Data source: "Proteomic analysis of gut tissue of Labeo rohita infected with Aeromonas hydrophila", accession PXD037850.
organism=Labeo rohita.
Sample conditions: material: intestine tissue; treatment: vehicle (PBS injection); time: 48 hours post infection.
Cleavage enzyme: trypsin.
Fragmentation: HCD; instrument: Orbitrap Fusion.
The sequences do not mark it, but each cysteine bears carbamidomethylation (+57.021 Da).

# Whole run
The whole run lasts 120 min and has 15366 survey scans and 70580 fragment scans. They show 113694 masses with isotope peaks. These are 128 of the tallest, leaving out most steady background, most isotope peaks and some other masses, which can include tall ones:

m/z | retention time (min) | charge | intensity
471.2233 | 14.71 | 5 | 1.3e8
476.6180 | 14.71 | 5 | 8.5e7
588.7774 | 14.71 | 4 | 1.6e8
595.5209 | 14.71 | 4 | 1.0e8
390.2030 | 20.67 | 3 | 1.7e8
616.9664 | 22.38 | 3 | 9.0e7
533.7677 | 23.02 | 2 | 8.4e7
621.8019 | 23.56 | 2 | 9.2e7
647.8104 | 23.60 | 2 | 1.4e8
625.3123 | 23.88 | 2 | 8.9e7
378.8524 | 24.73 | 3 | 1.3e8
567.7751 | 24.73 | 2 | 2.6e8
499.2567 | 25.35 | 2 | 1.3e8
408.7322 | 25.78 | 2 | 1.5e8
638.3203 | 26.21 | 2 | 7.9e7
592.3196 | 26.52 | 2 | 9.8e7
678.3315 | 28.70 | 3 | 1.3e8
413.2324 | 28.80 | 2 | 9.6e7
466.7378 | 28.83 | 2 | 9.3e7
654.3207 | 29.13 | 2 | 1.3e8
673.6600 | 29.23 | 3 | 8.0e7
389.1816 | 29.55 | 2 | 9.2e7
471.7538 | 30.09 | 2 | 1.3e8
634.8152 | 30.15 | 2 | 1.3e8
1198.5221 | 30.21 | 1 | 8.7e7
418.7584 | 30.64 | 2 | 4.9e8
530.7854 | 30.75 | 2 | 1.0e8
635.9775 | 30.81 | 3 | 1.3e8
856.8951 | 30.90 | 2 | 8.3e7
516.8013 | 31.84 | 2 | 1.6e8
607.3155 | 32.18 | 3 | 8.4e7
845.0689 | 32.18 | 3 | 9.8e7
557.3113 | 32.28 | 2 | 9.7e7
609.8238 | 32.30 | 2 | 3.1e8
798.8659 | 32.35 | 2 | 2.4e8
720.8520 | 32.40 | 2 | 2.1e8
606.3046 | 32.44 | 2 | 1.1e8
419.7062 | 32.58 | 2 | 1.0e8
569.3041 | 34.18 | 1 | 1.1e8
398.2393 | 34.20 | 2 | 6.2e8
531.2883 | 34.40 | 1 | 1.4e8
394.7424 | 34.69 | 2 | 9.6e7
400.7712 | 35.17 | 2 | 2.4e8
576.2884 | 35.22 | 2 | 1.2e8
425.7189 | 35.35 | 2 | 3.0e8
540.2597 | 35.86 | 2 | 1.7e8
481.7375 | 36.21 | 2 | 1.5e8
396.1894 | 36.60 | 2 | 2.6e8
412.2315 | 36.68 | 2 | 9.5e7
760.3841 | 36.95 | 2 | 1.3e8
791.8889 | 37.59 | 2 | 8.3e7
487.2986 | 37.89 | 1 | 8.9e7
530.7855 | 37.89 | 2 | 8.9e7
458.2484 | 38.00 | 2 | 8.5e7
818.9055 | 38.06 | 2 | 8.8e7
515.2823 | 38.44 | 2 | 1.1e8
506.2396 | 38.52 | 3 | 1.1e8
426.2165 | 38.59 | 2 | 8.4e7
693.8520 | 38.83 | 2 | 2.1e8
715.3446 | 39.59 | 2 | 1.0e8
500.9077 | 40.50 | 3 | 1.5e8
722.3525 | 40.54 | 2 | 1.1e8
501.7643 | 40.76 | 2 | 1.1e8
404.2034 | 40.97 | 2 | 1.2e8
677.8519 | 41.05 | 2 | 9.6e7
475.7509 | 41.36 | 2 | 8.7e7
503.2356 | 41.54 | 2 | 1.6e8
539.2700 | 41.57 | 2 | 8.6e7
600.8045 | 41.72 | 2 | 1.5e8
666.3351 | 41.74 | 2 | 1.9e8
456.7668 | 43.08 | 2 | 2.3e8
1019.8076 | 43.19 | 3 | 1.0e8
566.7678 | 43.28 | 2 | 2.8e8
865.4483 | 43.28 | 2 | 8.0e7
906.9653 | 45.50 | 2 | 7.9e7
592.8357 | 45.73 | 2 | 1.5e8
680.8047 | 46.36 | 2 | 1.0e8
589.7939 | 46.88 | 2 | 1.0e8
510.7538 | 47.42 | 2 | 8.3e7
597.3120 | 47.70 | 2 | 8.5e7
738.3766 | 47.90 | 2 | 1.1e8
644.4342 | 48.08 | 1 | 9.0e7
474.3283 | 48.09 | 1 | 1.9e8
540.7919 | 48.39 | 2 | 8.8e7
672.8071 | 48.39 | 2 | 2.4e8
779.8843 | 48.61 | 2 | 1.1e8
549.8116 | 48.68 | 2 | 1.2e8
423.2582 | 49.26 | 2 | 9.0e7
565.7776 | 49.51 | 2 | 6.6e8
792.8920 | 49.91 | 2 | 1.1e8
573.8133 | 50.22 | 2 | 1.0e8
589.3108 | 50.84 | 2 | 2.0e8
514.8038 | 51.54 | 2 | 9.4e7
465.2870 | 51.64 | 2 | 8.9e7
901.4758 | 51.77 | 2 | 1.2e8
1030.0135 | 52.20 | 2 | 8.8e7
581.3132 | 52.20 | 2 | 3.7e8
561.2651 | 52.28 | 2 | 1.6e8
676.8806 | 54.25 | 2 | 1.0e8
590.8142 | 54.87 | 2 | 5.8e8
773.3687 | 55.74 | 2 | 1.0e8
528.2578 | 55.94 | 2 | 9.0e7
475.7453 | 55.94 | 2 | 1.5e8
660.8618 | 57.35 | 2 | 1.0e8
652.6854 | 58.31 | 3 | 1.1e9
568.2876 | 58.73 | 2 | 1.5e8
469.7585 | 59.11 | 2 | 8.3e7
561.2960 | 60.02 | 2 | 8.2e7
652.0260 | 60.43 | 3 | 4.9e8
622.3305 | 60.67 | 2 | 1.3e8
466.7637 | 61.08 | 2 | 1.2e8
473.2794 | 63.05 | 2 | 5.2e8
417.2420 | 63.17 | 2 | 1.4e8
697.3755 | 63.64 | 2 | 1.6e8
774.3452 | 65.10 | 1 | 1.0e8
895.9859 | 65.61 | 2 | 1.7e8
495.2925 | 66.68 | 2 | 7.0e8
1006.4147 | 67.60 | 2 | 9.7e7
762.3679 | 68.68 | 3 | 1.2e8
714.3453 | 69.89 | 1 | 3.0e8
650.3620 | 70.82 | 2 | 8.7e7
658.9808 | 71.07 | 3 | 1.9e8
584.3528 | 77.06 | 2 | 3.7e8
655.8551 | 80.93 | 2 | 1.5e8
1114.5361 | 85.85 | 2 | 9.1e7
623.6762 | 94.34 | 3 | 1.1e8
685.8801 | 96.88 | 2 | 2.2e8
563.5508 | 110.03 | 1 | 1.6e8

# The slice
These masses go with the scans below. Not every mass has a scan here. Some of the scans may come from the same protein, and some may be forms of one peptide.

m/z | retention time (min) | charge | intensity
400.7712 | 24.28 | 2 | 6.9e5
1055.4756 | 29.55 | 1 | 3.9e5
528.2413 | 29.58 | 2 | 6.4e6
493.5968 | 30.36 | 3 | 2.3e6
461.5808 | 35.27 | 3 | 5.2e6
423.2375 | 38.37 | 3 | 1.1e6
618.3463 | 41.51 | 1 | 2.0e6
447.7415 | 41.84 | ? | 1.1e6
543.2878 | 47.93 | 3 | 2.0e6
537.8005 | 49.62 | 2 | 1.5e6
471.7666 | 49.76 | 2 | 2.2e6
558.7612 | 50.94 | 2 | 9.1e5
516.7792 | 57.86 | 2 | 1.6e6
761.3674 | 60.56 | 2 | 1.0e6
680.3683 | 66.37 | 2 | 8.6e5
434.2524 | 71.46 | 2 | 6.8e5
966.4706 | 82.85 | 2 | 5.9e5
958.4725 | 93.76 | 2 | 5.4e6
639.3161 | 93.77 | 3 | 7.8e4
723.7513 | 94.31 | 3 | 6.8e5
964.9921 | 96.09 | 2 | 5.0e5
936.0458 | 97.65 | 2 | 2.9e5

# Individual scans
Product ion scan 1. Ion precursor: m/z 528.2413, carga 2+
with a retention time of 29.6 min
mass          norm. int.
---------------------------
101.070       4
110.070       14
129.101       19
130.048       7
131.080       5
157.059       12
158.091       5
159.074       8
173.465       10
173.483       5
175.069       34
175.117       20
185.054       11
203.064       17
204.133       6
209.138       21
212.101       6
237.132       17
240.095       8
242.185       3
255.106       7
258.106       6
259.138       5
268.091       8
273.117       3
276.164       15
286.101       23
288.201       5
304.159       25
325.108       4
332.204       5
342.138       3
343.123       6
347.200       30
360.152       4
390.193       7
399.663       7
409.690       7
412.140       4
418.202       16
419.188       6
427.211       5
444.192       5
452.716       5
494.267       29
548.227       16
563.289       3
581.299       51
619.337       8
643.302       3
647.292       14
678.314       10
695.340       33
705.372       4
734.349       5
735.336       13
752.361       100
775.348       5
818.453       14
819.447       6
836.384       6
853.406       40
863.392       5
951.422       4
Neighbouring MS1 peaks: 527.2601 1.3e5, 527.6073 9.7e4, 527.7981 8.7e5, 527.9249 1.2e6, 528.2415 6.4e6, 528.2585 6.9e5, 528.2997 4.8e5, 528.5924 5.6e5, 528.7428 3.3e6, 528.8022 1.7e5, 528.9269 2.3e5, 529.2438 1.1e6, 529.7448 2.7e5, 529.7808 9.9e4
Interpretation: DSTGNSFATR, firm, 99%
Marked peaks:
175.12 y1 +R
276.16 y2 +T
347.20 y3 +A
494.27 y4 +F
581.30 y5 +S
695.34 y6 +N
752.36 y7 +G
853.41 y8 +T
427.21 y8++
203.06 b2 +DS
158.09 y1-NH3
259.14 y2-NH3
563.29 y5-H2O
678.31 y6-NH3
734.35 y7-H2O
735.34 y7-NH3
836.38 y8-NH3
418.20 y8-H2O++
185.05 b2-H2O
286.10 b3-H2O
343.12 b4-H2O
175.07 a2
131.08 int TG-CO
159.07 int TG
255.11 int TGN-H2O
273.12 int TGN

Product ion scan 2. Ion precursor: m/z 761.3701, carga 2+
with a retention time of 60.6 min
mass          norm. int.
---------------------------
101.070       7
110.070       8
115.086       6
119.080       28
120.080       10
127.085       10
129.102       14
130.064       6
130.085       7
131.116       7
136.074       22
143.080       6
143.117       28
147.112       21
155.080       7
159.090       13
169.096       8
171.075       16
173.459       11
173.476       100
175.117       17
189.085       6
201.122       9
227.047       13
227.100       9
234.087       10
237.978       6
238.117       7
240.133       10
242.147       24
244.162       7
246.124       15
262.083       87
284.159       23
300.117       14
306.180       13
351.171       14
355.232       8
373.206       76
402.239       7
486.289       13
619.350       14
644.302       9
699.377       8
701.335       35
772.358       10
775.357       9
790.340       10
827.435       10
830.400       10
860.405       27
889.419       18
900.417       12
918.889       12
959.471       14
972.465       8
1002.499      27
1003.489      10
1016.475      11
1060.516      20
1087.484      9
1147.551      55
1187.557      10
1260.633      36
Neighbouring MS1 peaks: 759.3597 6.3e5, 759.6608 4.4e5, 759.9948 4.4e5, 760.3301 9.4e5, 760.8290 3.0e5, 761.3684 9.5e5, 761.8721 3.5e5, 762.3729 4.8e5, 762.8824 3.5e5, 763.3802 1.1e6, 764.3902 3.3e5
Interpretation: TCISTVVCDIPEK, firm, 99%
Marked peaks:
147.11 y1 +K
373.21 y3 +PE
486.29 y4 +I
860.41 y7 +VCD
959.47 y8 +V
1060.52 y9 +T
1147.55 y10 +S
1260.63 y11 +I
262.08 b2 +TC
129.10 y1-H2O
130.09 y1-NH3
644.30 b6-H2O
234.09 a2

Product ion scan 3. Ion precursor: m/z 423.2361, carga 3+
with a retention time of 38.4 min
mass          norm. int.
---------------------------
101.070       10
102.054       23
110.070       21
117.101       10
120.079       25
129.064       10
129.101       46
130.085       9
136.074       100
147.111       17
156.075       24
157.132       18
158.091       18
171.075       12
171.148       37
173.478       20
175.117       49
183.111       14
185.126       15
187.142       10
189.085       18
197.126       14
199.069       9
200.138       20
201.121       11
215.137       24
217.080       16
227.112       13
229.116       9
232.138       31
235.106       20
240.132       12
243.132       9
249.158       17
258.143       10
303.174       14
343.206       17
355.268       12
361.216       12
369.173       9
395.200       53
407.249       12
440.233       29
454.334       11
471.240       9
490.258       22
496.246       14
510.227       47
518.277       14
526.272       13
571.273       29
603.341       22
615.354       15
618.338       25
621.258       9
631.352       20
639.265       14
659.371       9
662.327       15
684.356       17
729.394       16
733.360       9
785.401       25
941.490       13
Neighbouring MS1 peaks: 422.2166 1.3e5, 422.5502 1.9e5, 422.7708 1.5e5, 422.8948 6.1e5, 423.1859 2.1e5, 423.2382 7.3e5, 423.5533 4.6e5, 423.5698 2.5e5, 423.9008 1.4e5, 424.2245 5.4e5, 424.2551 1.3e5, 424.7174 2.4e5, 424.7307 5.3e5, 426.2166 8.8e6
Interpretation: VVQGVTLMHGAR, firm, 99%
Marked peaks:
175.12 y1 +R
303.17 y3 +GA
440.23 y4 +H
571.27 y5 +M
684.36 y6 +L
785.40 y7 +T
941.49 y9 +GV
158.09 y1-NH3
526.27 y10-H2O++
171.15 a2
240.13 int GVT-H2O
258.14 int GVT
101.07 imm Q
110.07 imm H
Likely also present: KLLVSSEDYGR, 3+, precursor 422.89. Ions: y2 232.14, b3 355.27, y3 395.20, b4 454.33, y4 510.23, y5 639.27

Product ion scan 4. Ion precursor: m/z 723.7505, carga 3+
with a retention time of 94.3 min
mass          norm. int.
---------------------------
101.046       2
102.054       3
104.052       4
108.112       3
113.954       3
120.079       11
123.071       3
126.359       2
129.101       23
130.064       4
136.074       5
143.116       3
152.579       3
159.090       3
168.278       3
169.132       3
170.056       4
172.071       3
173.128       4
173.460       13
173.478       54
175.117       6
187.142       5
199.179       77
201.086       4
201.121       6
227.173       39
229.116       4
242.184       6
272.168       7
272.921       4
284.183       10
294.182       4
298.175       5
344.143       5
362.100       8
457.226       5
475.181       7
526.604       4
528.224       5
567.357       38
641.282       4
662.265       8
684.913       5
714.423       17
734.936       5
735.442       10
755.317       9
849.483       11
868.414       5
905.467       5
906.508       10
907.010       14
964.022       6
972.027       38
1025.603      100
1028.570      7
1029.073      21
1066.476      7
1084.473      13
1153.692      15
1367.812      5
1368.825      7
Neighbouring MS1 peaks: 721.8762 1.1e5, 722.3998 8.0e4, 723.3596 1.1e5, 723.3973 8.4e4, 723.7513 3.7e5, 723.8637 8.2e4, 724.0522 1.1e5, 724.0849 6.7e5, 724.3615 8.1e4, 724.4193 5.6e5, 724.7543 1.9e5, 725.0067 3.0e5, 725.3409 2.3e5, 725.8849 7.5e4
Interpretation: ILMDDLTTLKPTIFPVVPR, firm, 99%
Marked peaks:
175.12 y1 +R
272.17 y2 +P
567.36 y5 +PVV
284.18 y5++
714.42 y6 +F
1025.60 y9 +PTI
1153.69 y10 +K
734.94 y13++ +TTL
906.51 y16++ +DDL
972.03 y17++ +M
1028.57 y18++ +L
227.17 b2 +IL
199.18 a2
201.12 int DL-CO
229.12 int DL
242.18 int LK
344.14 int DDL
362.10 int MDD
475.18 int LMDD
104.05 imm M
120.08 imm F
907.01 y16++ 13C

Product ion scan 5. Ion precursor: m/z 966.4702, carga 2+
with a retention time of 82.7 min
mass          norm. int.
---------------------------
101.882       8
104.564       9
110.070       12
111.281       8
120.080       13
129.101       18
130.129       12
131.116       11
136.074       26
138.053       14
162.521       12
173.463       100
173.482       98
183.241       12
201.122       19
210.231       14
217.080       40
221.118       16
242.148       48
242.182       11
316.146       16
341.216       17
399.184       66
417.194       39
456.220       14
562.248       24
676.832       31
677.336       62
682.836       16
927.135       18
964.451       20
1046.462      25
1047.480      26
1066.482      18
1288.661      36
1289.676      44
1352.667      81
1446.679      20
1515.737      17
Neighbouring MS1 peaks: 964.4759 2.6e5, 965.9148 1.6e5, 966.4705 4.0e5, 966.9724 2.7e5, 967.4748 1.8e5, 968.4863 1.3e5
Interpretation: TDVTYPTGFM(ox)DVISIEK, good, 90%
Marked peaks:
1352.67 y12
676.83 y12++
1515.74 y13 +Y
217.08 b2 +TD
316.15 b3 +V
417.19 b4 +T
129.10 y1-H2O
1288.66 y12-CH4SO
399.18 b4-H2O
562.25 b5-H2O
120.08 imm F
136.07 imm Y
1289.68 y12-CH4SO 13C

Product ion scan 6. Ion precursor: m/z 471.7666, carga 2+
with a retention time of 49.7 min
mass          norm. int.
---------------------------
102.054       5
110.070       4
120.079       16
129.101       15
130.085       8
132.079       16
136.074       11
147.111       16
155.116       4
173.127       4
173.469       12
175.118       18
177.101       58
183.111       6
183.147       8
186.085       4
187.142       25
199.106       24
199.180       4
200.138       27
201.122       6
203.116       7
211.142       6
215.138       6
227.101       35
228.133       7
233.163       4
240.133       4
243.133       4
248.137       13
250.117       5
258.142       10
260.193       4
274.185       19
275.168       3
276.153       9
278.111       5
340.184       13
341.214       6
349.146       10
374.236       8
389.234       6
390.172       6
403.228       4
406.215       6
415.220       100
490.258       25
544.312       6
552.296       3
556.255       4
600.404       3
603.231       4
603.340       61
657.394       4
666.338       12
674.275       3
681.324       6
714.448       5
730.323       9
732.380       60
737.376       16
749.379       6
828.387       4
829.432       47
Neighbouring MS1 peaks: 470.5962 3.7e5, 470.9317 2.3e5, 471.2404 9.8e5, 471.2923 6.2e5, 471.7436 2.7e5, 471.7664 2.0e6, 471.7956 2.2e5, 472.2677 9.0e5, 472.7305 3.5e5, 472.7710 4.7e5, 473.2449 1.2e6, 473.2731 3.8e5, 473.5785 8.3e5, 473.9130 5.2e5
Interpretation: IPELSEVR, firm, 99%
Marked peaks:
175.12 y1 +R
274.19 y2 +V
403.23 y3 +E
490.26 y4 +S
603.34 y5 +L
732.38 y6 +E
829.43 y7 +P
415.22 y7++
211.14 b2 +IP
340.18 b3 +E
406.22 y7-H2O++
183.15 a2
173.13 int LS-CO
183.11 int LS-H2O
199.11 int PE-CO
201.12 int LS
215.14 int EL-CO
227.10 int PE
243.13 int EL
556.26 int PELSE
102.05 imm E

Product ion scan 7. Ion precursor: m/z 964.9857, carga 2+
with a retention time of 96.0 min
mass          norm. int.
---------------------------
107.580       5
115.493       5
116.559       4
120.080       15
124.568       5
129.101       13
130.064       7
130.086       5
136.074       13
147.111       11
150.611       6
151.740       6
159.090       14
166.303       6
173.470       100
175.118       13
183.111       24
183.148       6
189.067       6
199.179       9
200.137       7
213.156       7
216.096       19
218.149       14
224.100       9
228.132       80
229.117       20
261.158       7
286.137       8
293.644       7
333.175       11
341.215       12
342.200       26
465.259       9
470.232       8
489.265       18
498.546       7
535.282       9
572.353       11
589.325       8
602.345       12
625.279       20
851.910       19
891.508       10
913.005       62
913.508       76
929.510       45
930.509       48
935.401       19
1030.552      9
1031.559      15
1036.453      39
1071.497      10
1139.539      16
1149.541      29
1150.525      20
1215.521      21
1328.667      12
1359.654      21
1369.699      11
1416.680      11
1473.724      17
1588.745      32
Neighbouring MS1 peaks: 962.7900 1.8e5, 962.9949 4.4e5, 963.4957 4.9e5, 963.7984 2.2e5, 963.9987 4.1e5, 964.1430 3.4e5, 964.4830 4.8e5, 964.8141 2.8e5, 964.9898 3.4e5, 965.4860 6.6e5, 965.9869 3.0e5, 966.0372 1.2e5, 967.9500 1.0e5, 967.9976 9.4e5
Interpretation: GAVLN(deam)GGPLLTYFYEDAK, good, 90%
Marked peaks:
147.11 y1 +K
218.15 y2 +A
333.18 y3 +D
625.28 y5 +YE
935.40 y7 +YF
1036.45 y8 +T
1149.54 y9 +L
1359.65 y11 +PL
1416.68 y12 +G
1473.72 y13 +G
1588.75 y14 +N(deam)
228.13 b3 +GAV
341.22 b4 +L
129.10 y1-H2O
130.09 y1-NH3
200.14 a3
286.14 int LN(deam)G
120.08 imm F
136.07 imm Y

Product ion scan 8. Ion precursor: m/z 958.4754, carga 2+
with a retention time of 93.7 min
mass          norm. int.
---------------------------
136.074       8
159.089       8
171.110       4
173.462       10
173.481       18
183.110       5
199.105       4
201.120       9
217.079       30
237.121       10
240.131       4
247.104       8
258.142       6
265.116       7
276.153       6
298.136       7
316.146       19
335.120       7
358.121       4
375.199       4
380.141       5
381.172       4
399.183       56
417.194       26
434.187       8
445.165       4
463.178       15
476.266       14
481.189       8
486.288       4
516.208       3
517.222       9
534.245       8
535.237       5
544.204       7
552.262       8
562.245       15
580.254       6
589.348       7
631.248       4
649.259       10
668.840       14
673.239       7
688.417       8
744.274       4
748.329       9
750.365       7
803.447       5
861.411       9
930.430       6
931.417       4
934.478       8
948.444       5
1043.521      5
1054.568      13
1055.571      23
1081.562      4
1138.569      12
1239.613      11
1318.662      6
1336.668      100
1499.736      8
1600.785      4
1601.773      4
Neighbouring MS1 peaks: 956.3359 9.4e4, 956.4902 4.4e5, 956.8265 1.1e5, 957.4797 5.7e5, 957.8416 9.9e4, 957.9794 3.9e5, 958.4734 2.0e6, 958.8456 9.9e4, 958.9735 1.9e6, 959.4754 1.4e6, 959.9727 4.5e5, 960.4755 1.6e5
Against scan 5, the neutral mass is about 15.99 Da lighter. Recurring here: that scan's b2, b3 and b4. Moved by the same mass, divided by the ion's charge: that scan's y12 to 1336.67, y12++ to 668.84, y13 to 1499.74.
Interpretation: TDVTYPTGFMDVISIEK, firm, 99%
Marked peaks:
276.15 y2 +EK
476.27 y4 +SI
589.35 y5 +I
688.42 y6 +V
803.45 y7 +D
934.48 y8 +M
1081.56 y9 +F
1138.57 y10 +G
1239.61 y11 +T
1336.67 y12 +P
668.84 y12++
1499.74 y13 +Y
750.37 y13++
1600.79 y14 +T
217.08 b2 +TD
316.15 b3 +V
417.19 b4 +T
580.25 b5 +Y
258.14 y2-H2O
1318.66 y12-H2O
298.14 b3-H2O
399.18 b4-H2O
562.25 b5-H2O
552.26 a5
171.11 int PT-CO
183.11 int VT-H2O
199.11 int PT
201.12 int VT
237.12 int TY-CO
247.10 int TY-H2O
265.12 int TY
649.26 int PTGFMD
136.07 imm Y

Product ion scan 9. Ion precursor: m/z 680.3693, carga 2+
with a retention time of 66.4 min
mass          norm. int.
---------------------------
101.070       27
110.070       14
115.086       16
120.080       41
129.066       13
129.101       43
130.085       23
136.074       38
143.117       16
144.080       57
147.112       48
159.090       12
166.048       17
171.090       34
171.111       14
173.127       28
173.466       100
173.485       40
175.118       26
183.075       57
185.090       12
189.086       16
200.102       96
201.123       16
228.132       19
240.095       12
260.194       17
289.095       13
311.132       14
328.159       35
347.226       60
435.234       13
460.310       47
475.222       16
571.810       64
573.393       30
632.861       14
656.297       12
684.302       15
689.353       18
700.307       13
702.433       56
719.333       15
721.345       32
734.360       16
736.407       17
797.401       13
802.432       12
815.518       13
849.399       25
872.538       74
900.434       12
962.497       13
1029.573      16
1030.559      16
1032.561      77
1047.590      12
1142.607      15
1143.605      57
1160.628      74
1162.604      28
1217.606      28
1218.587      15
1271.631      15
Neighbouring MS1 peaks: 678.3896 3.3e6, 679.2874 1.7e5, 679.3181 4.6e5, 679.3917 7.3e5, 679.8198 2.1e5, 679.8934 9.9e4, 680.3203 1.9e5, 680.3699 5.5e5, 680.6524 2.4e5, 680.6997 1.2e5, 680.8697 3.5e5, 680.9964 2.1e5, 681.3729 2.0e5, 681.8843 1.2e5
Interpretation: AQQCGIEIISLK, firm, 99%
Marked peaks:
147.11 y1 +K
260.19 y2 +L
347.23 y3 +S
460.31 y4 +I
573.39 y5 +I
702.43 y6 +E
815.52 y7 +I
872.54 y8 +G
1032.56 y9 +C
1160.63 y10 +Q
200.10 b2 +AQ
328.16 b3 +Q
129.10 y1-H2O
130.09 y1-NH3
1142.61 y10-H2O
1143.61 y10-NH3
571.81 y10-H2O++
183.08 b2-NH3
311.13 b3-NH3
143.12 int GI-CO
171.11 int GI
173.13 int IS-CO
201.12 int IS
289.10 int QC
101.07 imm Q

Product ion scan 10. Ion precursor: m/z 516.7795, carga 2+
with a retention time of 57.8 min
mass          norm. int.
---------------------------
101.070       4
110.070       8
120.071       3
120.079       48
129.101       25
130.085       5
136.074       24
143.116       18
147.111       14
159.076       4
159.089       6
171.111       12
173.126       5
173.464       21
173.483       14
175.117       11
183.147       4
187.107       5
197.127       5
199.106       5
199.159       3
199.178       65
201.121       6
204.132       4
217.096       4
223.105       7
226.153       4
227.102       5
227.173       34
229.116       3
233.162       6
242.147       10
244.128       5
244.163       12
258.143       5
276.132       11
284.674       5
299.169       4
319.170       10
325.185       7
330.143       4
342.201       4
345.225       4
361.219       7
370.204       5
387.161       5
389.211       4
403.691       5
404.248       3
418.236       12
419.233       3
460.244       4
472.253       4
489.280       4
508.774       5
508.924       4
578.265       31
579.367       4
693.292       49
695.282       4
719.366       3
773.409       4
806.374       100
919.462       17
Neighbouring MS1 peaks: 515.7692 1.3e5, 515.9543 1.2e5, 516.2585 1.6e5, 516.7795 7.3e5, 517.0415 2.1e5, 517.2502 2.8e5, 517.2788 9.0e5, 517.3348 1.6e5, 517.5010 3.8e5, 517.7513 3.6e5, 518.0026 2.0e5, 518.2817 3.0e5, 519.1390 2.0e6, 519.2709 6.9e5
Interpretation: LLLDCVSGR, good, 85%; LILDCVSGR, speculative, 15%
Marked peaks, taking the likeliest candidate:
175.12 y1 +R
319.17 y3 +SG
418.24 y4 +V
578.27 y5 +C
693.29 y6 +D
806.37 y7 +L
403.69 y7++
919.46 y8 +L
227.17 b2 +LL
199.18 a2
187.11 int VS
201.12 int LD-CO
229.12 int LD
244.13 int VSG
342.20 int LLD

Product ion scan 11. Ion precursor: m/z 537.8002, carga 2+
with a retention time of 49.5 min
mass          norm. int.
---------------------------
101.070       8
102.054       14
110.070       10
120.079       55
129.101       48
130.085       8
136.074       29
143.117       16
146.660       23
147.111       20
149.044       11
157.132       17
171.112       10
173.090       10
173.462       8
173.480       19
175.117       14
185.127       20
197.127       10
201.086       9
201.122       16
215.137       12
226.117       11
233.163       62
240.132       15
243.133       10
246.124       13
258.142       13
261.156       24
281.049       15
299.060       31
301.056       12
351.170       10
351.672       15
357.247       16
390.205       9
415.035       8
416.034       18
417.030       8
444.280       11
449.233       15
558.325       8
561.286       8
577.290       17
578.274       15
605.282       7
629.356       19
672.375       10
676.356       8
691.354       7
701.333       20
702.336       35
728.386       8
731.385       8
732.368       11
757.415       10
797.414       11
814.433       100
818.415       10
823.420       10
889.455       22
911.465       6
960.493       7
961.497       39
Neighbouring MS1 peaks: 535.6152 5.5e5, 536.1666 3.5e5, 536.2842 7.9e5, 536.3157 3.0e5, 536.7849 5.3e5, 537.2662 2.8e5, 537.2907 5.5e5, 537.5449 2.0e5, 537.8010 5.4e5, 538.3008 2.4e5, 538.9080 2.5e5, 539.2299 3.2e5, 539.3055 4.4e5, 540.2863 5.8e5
Interpretation: IFGQANSPLK, firm, 99%
Marked peaks:
147.11 y1 +K
357.25 y3 +PL
444.28 y4 +S
558.33 y5 +N
629.36 y6 +A
757.42 y7 +Q
814.43 y8 +G
961.50 y9 +F
261.16 b2 +IF
129.10 y1-H2O
130.09 y1-NH3
797.41 y8-NH3
911.47 b9-NH3
233.16 a2
101.07 imm Q
120.08 imm F

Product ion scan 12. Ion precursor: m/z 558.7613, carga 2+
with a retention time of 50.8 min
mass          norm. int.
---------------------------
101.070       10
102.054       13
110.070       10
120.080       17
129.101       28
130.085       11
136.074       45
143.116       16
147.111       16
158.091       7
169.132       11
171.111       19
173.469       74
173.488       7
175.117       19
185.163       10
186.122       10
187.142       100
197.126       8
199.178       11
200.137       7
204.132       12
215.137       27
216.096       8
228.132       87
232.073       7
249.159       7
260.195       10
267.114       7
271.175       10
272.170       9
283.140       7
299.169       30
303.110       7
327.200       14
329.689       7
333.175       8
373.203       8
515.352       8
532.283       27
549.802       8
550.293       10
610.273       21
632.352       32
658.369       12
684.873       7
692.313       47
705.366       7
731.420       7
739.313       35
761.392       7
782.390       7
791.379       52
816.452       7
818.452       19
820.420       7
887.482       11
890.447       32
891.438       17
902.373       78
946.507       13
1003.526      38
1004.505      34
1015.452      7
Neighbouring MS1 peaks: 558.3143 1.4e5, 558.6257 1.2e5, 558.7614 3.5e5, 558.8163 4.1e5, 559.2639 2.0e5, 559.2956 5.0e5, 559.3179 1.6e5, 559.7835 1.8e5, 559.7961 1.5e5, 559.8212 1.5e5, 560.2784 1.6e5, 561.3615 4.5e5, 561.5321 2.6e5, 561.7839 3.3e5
Interpretation: TLYECFQR, firm, 99%
Marked peaks:
175.12 y1 +R
610.27 y4 +CFQ
739.31 y5 +E
902.37 y6 +Y
1015.45 y7 +L
215.14 b2 +TL
158.09 y1-NH3
197.13 b2-H2O
187.14 a2
101.07 imm Q
102.05 imm E
120.08 imm F
136.07 imm Y

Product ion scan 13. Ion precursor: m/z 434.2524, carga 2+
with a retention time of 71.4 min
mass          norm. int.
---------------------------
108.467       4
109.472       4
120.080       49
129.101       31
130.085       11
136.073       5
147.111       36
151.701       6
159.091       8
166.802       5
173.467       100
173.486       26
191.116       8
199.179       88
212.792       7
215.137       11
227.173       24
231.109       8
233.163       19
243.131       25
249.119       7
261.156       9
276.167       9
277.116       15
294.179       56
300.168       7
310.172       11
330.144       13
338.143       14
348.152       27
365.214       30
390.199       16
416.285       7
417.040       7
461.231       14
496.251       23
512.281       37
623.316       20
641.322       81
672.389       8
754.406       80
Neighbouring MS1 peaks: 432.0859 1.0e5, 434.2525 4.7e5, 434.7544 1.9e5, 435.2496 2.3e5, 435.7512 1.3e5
Interpretation: ILEFAFK, firm, 99%
Marked peaks:
147.11 y1 +K
294.18 y2 +F
365.21 y3 +A
512.28 y4 +F
641.32 y5 +E
754.41 y6 +L
227.17 b2 +IL
129.10 y1-H2O
130.09 y1-NH3
276.17 y2-H2O
623.32 y5-H2O
199.18 a2
215.14 int LE-CO
243.13 int LE
249.12 int EF-CO
277.12 int EF
330.14 int EFA-H2O
348.15 int EFA
390.20 int LEF
461.23 int LEFA
120.08 imm F

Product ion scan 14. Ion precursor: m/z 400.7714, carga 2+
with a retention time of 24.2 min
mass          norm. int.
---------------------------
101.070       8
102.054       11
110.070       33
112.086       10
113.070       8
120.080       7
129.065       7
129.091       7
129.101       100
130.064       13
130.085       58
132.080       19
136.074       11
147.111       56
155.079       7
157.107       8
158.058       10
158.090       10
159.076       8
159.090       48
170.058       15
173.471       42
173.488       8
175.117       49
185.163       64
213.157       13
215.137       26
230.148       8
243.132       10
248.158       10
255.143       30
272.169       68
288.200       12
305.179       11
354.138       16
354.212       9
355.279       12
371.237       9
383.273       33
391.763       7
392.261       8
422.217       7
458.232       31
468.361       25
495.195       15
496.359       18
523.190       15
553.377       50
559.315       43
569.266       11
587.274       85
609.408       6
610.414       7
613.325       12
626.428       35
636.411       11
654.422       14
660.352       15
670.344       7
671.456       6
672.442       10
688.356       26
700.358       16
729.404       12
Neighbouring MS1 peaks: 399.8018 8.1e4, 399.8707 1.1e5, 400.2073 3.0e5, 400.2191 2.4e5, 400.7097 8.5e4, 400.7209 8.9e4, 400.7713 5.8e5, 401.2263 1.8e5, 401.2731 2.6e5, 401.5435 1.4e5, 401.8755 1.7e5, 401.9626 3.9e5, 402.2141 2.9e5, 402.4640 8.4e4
Interpretation: RIIIGTK, tentative, 45%
Marked peaks:
147.11 y1 +K
248.16 y2 +T
305.18 y3 +G
383.27 b3 +RII
496.36 b4 +I
553.38 b5 +G
654.42 b6 +T
129.10 y1-H2O
130.09 y1-NH3
230.15 y2-H2O
636.41 b6-H2O
355.28 a3
468.36 a4
626.43 a6
391.76 prec-H2O++
112.09 imm R-NH3

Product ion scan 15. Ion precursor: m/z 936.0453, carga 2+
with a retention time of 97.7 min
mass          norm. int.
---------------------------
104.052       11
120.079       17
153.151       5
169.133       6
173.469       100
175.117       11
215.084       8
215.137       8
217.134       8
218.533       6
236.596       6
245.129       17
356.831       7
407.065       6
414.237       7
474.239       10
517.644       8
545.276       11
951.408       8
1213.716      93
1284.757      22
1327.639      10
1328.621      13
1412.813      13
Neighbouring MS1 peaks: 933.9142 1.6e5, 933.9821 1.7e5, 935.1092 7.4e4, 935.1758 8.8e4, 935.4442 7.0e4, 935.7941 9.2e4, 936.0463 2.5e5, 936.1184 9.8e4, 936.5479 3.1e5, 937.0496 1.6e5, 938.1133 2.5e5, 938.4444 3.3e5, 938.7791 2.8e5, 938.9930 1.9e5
Interpretation: LMITGAAPISAPVLTFLR, good, 90%
Marked peaks:
175.12 y1 +R
1213.72 y11
1284.76 y12 +A
1412.81 y14 +GA
245.13 b2 +LM
217.13 a2
215.14 int IT
104.05 imm M
120.08 imm F

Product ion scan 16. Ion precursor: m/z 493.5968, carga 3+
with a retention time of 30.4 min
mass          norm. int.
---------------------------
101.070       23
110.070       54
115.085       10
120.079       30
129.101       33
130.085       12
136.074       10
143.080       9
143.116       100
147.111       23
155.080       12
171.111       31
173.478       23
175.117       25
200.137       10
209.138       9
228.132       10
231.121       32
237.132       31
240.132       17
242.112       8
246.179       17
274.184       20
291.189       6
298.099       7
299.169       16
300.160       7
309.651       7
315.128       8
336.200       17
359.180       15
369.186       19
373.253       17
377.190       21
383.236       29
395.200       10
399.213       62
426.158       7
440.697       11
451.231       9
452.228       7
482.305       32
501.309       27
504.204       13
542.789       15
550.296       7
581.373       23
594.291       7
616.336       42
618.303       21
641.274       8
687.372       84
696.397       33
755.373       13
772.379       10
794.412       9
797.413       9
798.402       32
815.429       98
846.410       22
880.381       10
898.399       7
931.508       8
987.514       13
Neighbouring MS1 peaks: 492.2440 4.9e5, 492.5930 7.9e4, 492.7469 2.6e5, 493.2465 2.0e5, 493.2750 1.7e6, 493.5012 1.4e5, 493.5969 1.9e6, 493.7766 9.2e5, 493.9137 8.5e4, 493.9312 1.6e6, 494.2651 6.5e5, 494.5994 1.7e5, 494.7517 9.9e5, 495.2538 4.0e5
Interpretation: EKHPGSFDVVHVK, firm, 99%
Marked peaks:
147.11 y1 +K
246.18 y2 +V
383.24 y3 +H
482.31 y4 +V
581.37 y5 +V
291.19 y5++
696.40 y6 +D
987.51 y9 +GSF
542.79 y10++ +P
395.20 b3 +EKH
898.40 b8
129.10 y1-H2O
130.09 y1-NH3
240.13 b2-H2O
377.19 b3-H2O
309.65 b6-H2O++
880.38 b8-H2O
440.70 b8-H2O++
242.11 int PGS
336.20 int VVH
504.20 int PGSFD
110.07 imm H
120.08 imm F

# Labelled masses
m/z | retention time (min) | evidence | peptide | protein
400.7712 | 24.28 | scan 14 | RIIIGTK (only a guess) | 40S ribosomal protein S4 (A0A498NLU9), if the peptide is right
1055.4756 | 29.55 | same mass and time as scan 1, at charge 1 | DSTGNSFATR | 40S ribosomal protein S4 (A0A498NLU9)
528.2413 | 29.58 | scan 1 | DSTGNSFATR | 40S ribosomal protein S4 (A0A498NLU9)
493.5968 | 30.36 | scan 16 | EKHPGSFDVVHVK | 40S ribosomal protein S4 (A0A498NLU9)
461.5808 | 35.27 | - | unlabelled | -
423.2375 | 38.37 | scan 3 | VVQGVTLMHGAR | Long-chain-fatty-acid--CoA ligase (A0ABQ8M2L5)
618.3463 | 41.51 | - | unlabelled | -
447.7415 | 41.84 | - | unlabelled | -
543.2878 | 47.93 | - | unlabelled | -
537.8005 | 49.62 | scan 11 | IFGQANSPLK | Long-chain-fatty-acid--CoA ligase (A0ABQ8M2L5)
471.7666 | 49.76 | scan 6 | IPELSEVR | Long-chain-fatty-acid--CoA ligase (A0ABQ8M2L5)
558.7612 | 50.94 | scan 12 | TLYECFQR | Long-chain-fatty-acid--CoA ligase (A0ABQ8M2L5)
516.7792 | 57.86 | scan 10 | LLLDCVSGR | Long-chain-fatty-acid--CoA ligase (A0ABQ8M2L5)
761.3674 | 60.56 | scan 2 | TCISTVVCDIPEK | Long-chain-fatty-acid--CoA ligase (A0ABQ8M2L5)
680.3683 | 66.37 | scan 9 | AQQCGIEIISLK | Long-chain-fatty-acid--CoA ligase (A0ABQ8M2L5)
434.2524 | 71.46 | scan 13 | ILEFAFK | Long-chain-fatty-acid--CoA ligase (A0ABQ8M2L5)
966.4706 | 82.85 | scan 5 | TDVTYPTGFM(ox)DVISIEK | 40S ribosomal protein S4 (A0A498NLU9)
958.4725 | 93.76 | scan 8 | TDVTYPTGFMDVISIEK | 40S ribosomal protein S4 (A0A498NLU9)
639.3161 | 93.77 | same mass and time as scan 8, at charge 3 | TDVTYPTGFMDVISIEK | 40S ribosomal protein S4 (A0A498NLU9)
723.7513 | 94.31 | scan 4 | ILMDDLTTLKPTIFPVVPR | Long-chain-fatty-acid--CoA ligase (A0ABQ8M2L5)
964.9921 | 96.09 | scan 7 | GAVLN(deam)GGPLLTYFYEDAK | Long-chain-fatty-acid--CoA ligase (A0ABQ8M2L5)
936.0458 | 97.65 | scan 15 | LMITGAAPISAPVLTFLR | Long-chain-fatty-acid--CoA ligase (A0ABQ8M2L5)

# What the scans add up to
- Scans 1, 5, 8 and 16: 3 peptides of 40S ribosomal protein S4 (ROHU_004524, A0A498NLU9). These scans cover residues 78-94 and 199-221 of its 263 residues. Scan 14 may belong here too.
- Scans 2, 3, 4, 6, 7, 9, 10, 11, 12, 13 and 15: 11 peptides of Long-chain-fatty-acid--CoA ligase (H4Q32_021217, A0ABQ8M2L5). These scans cover residues 24-31, 85-110, 205-217, 220-228, 249-260, 340-351, 361-379, 388-397, 400-406 and 441-458 of its 709 residues.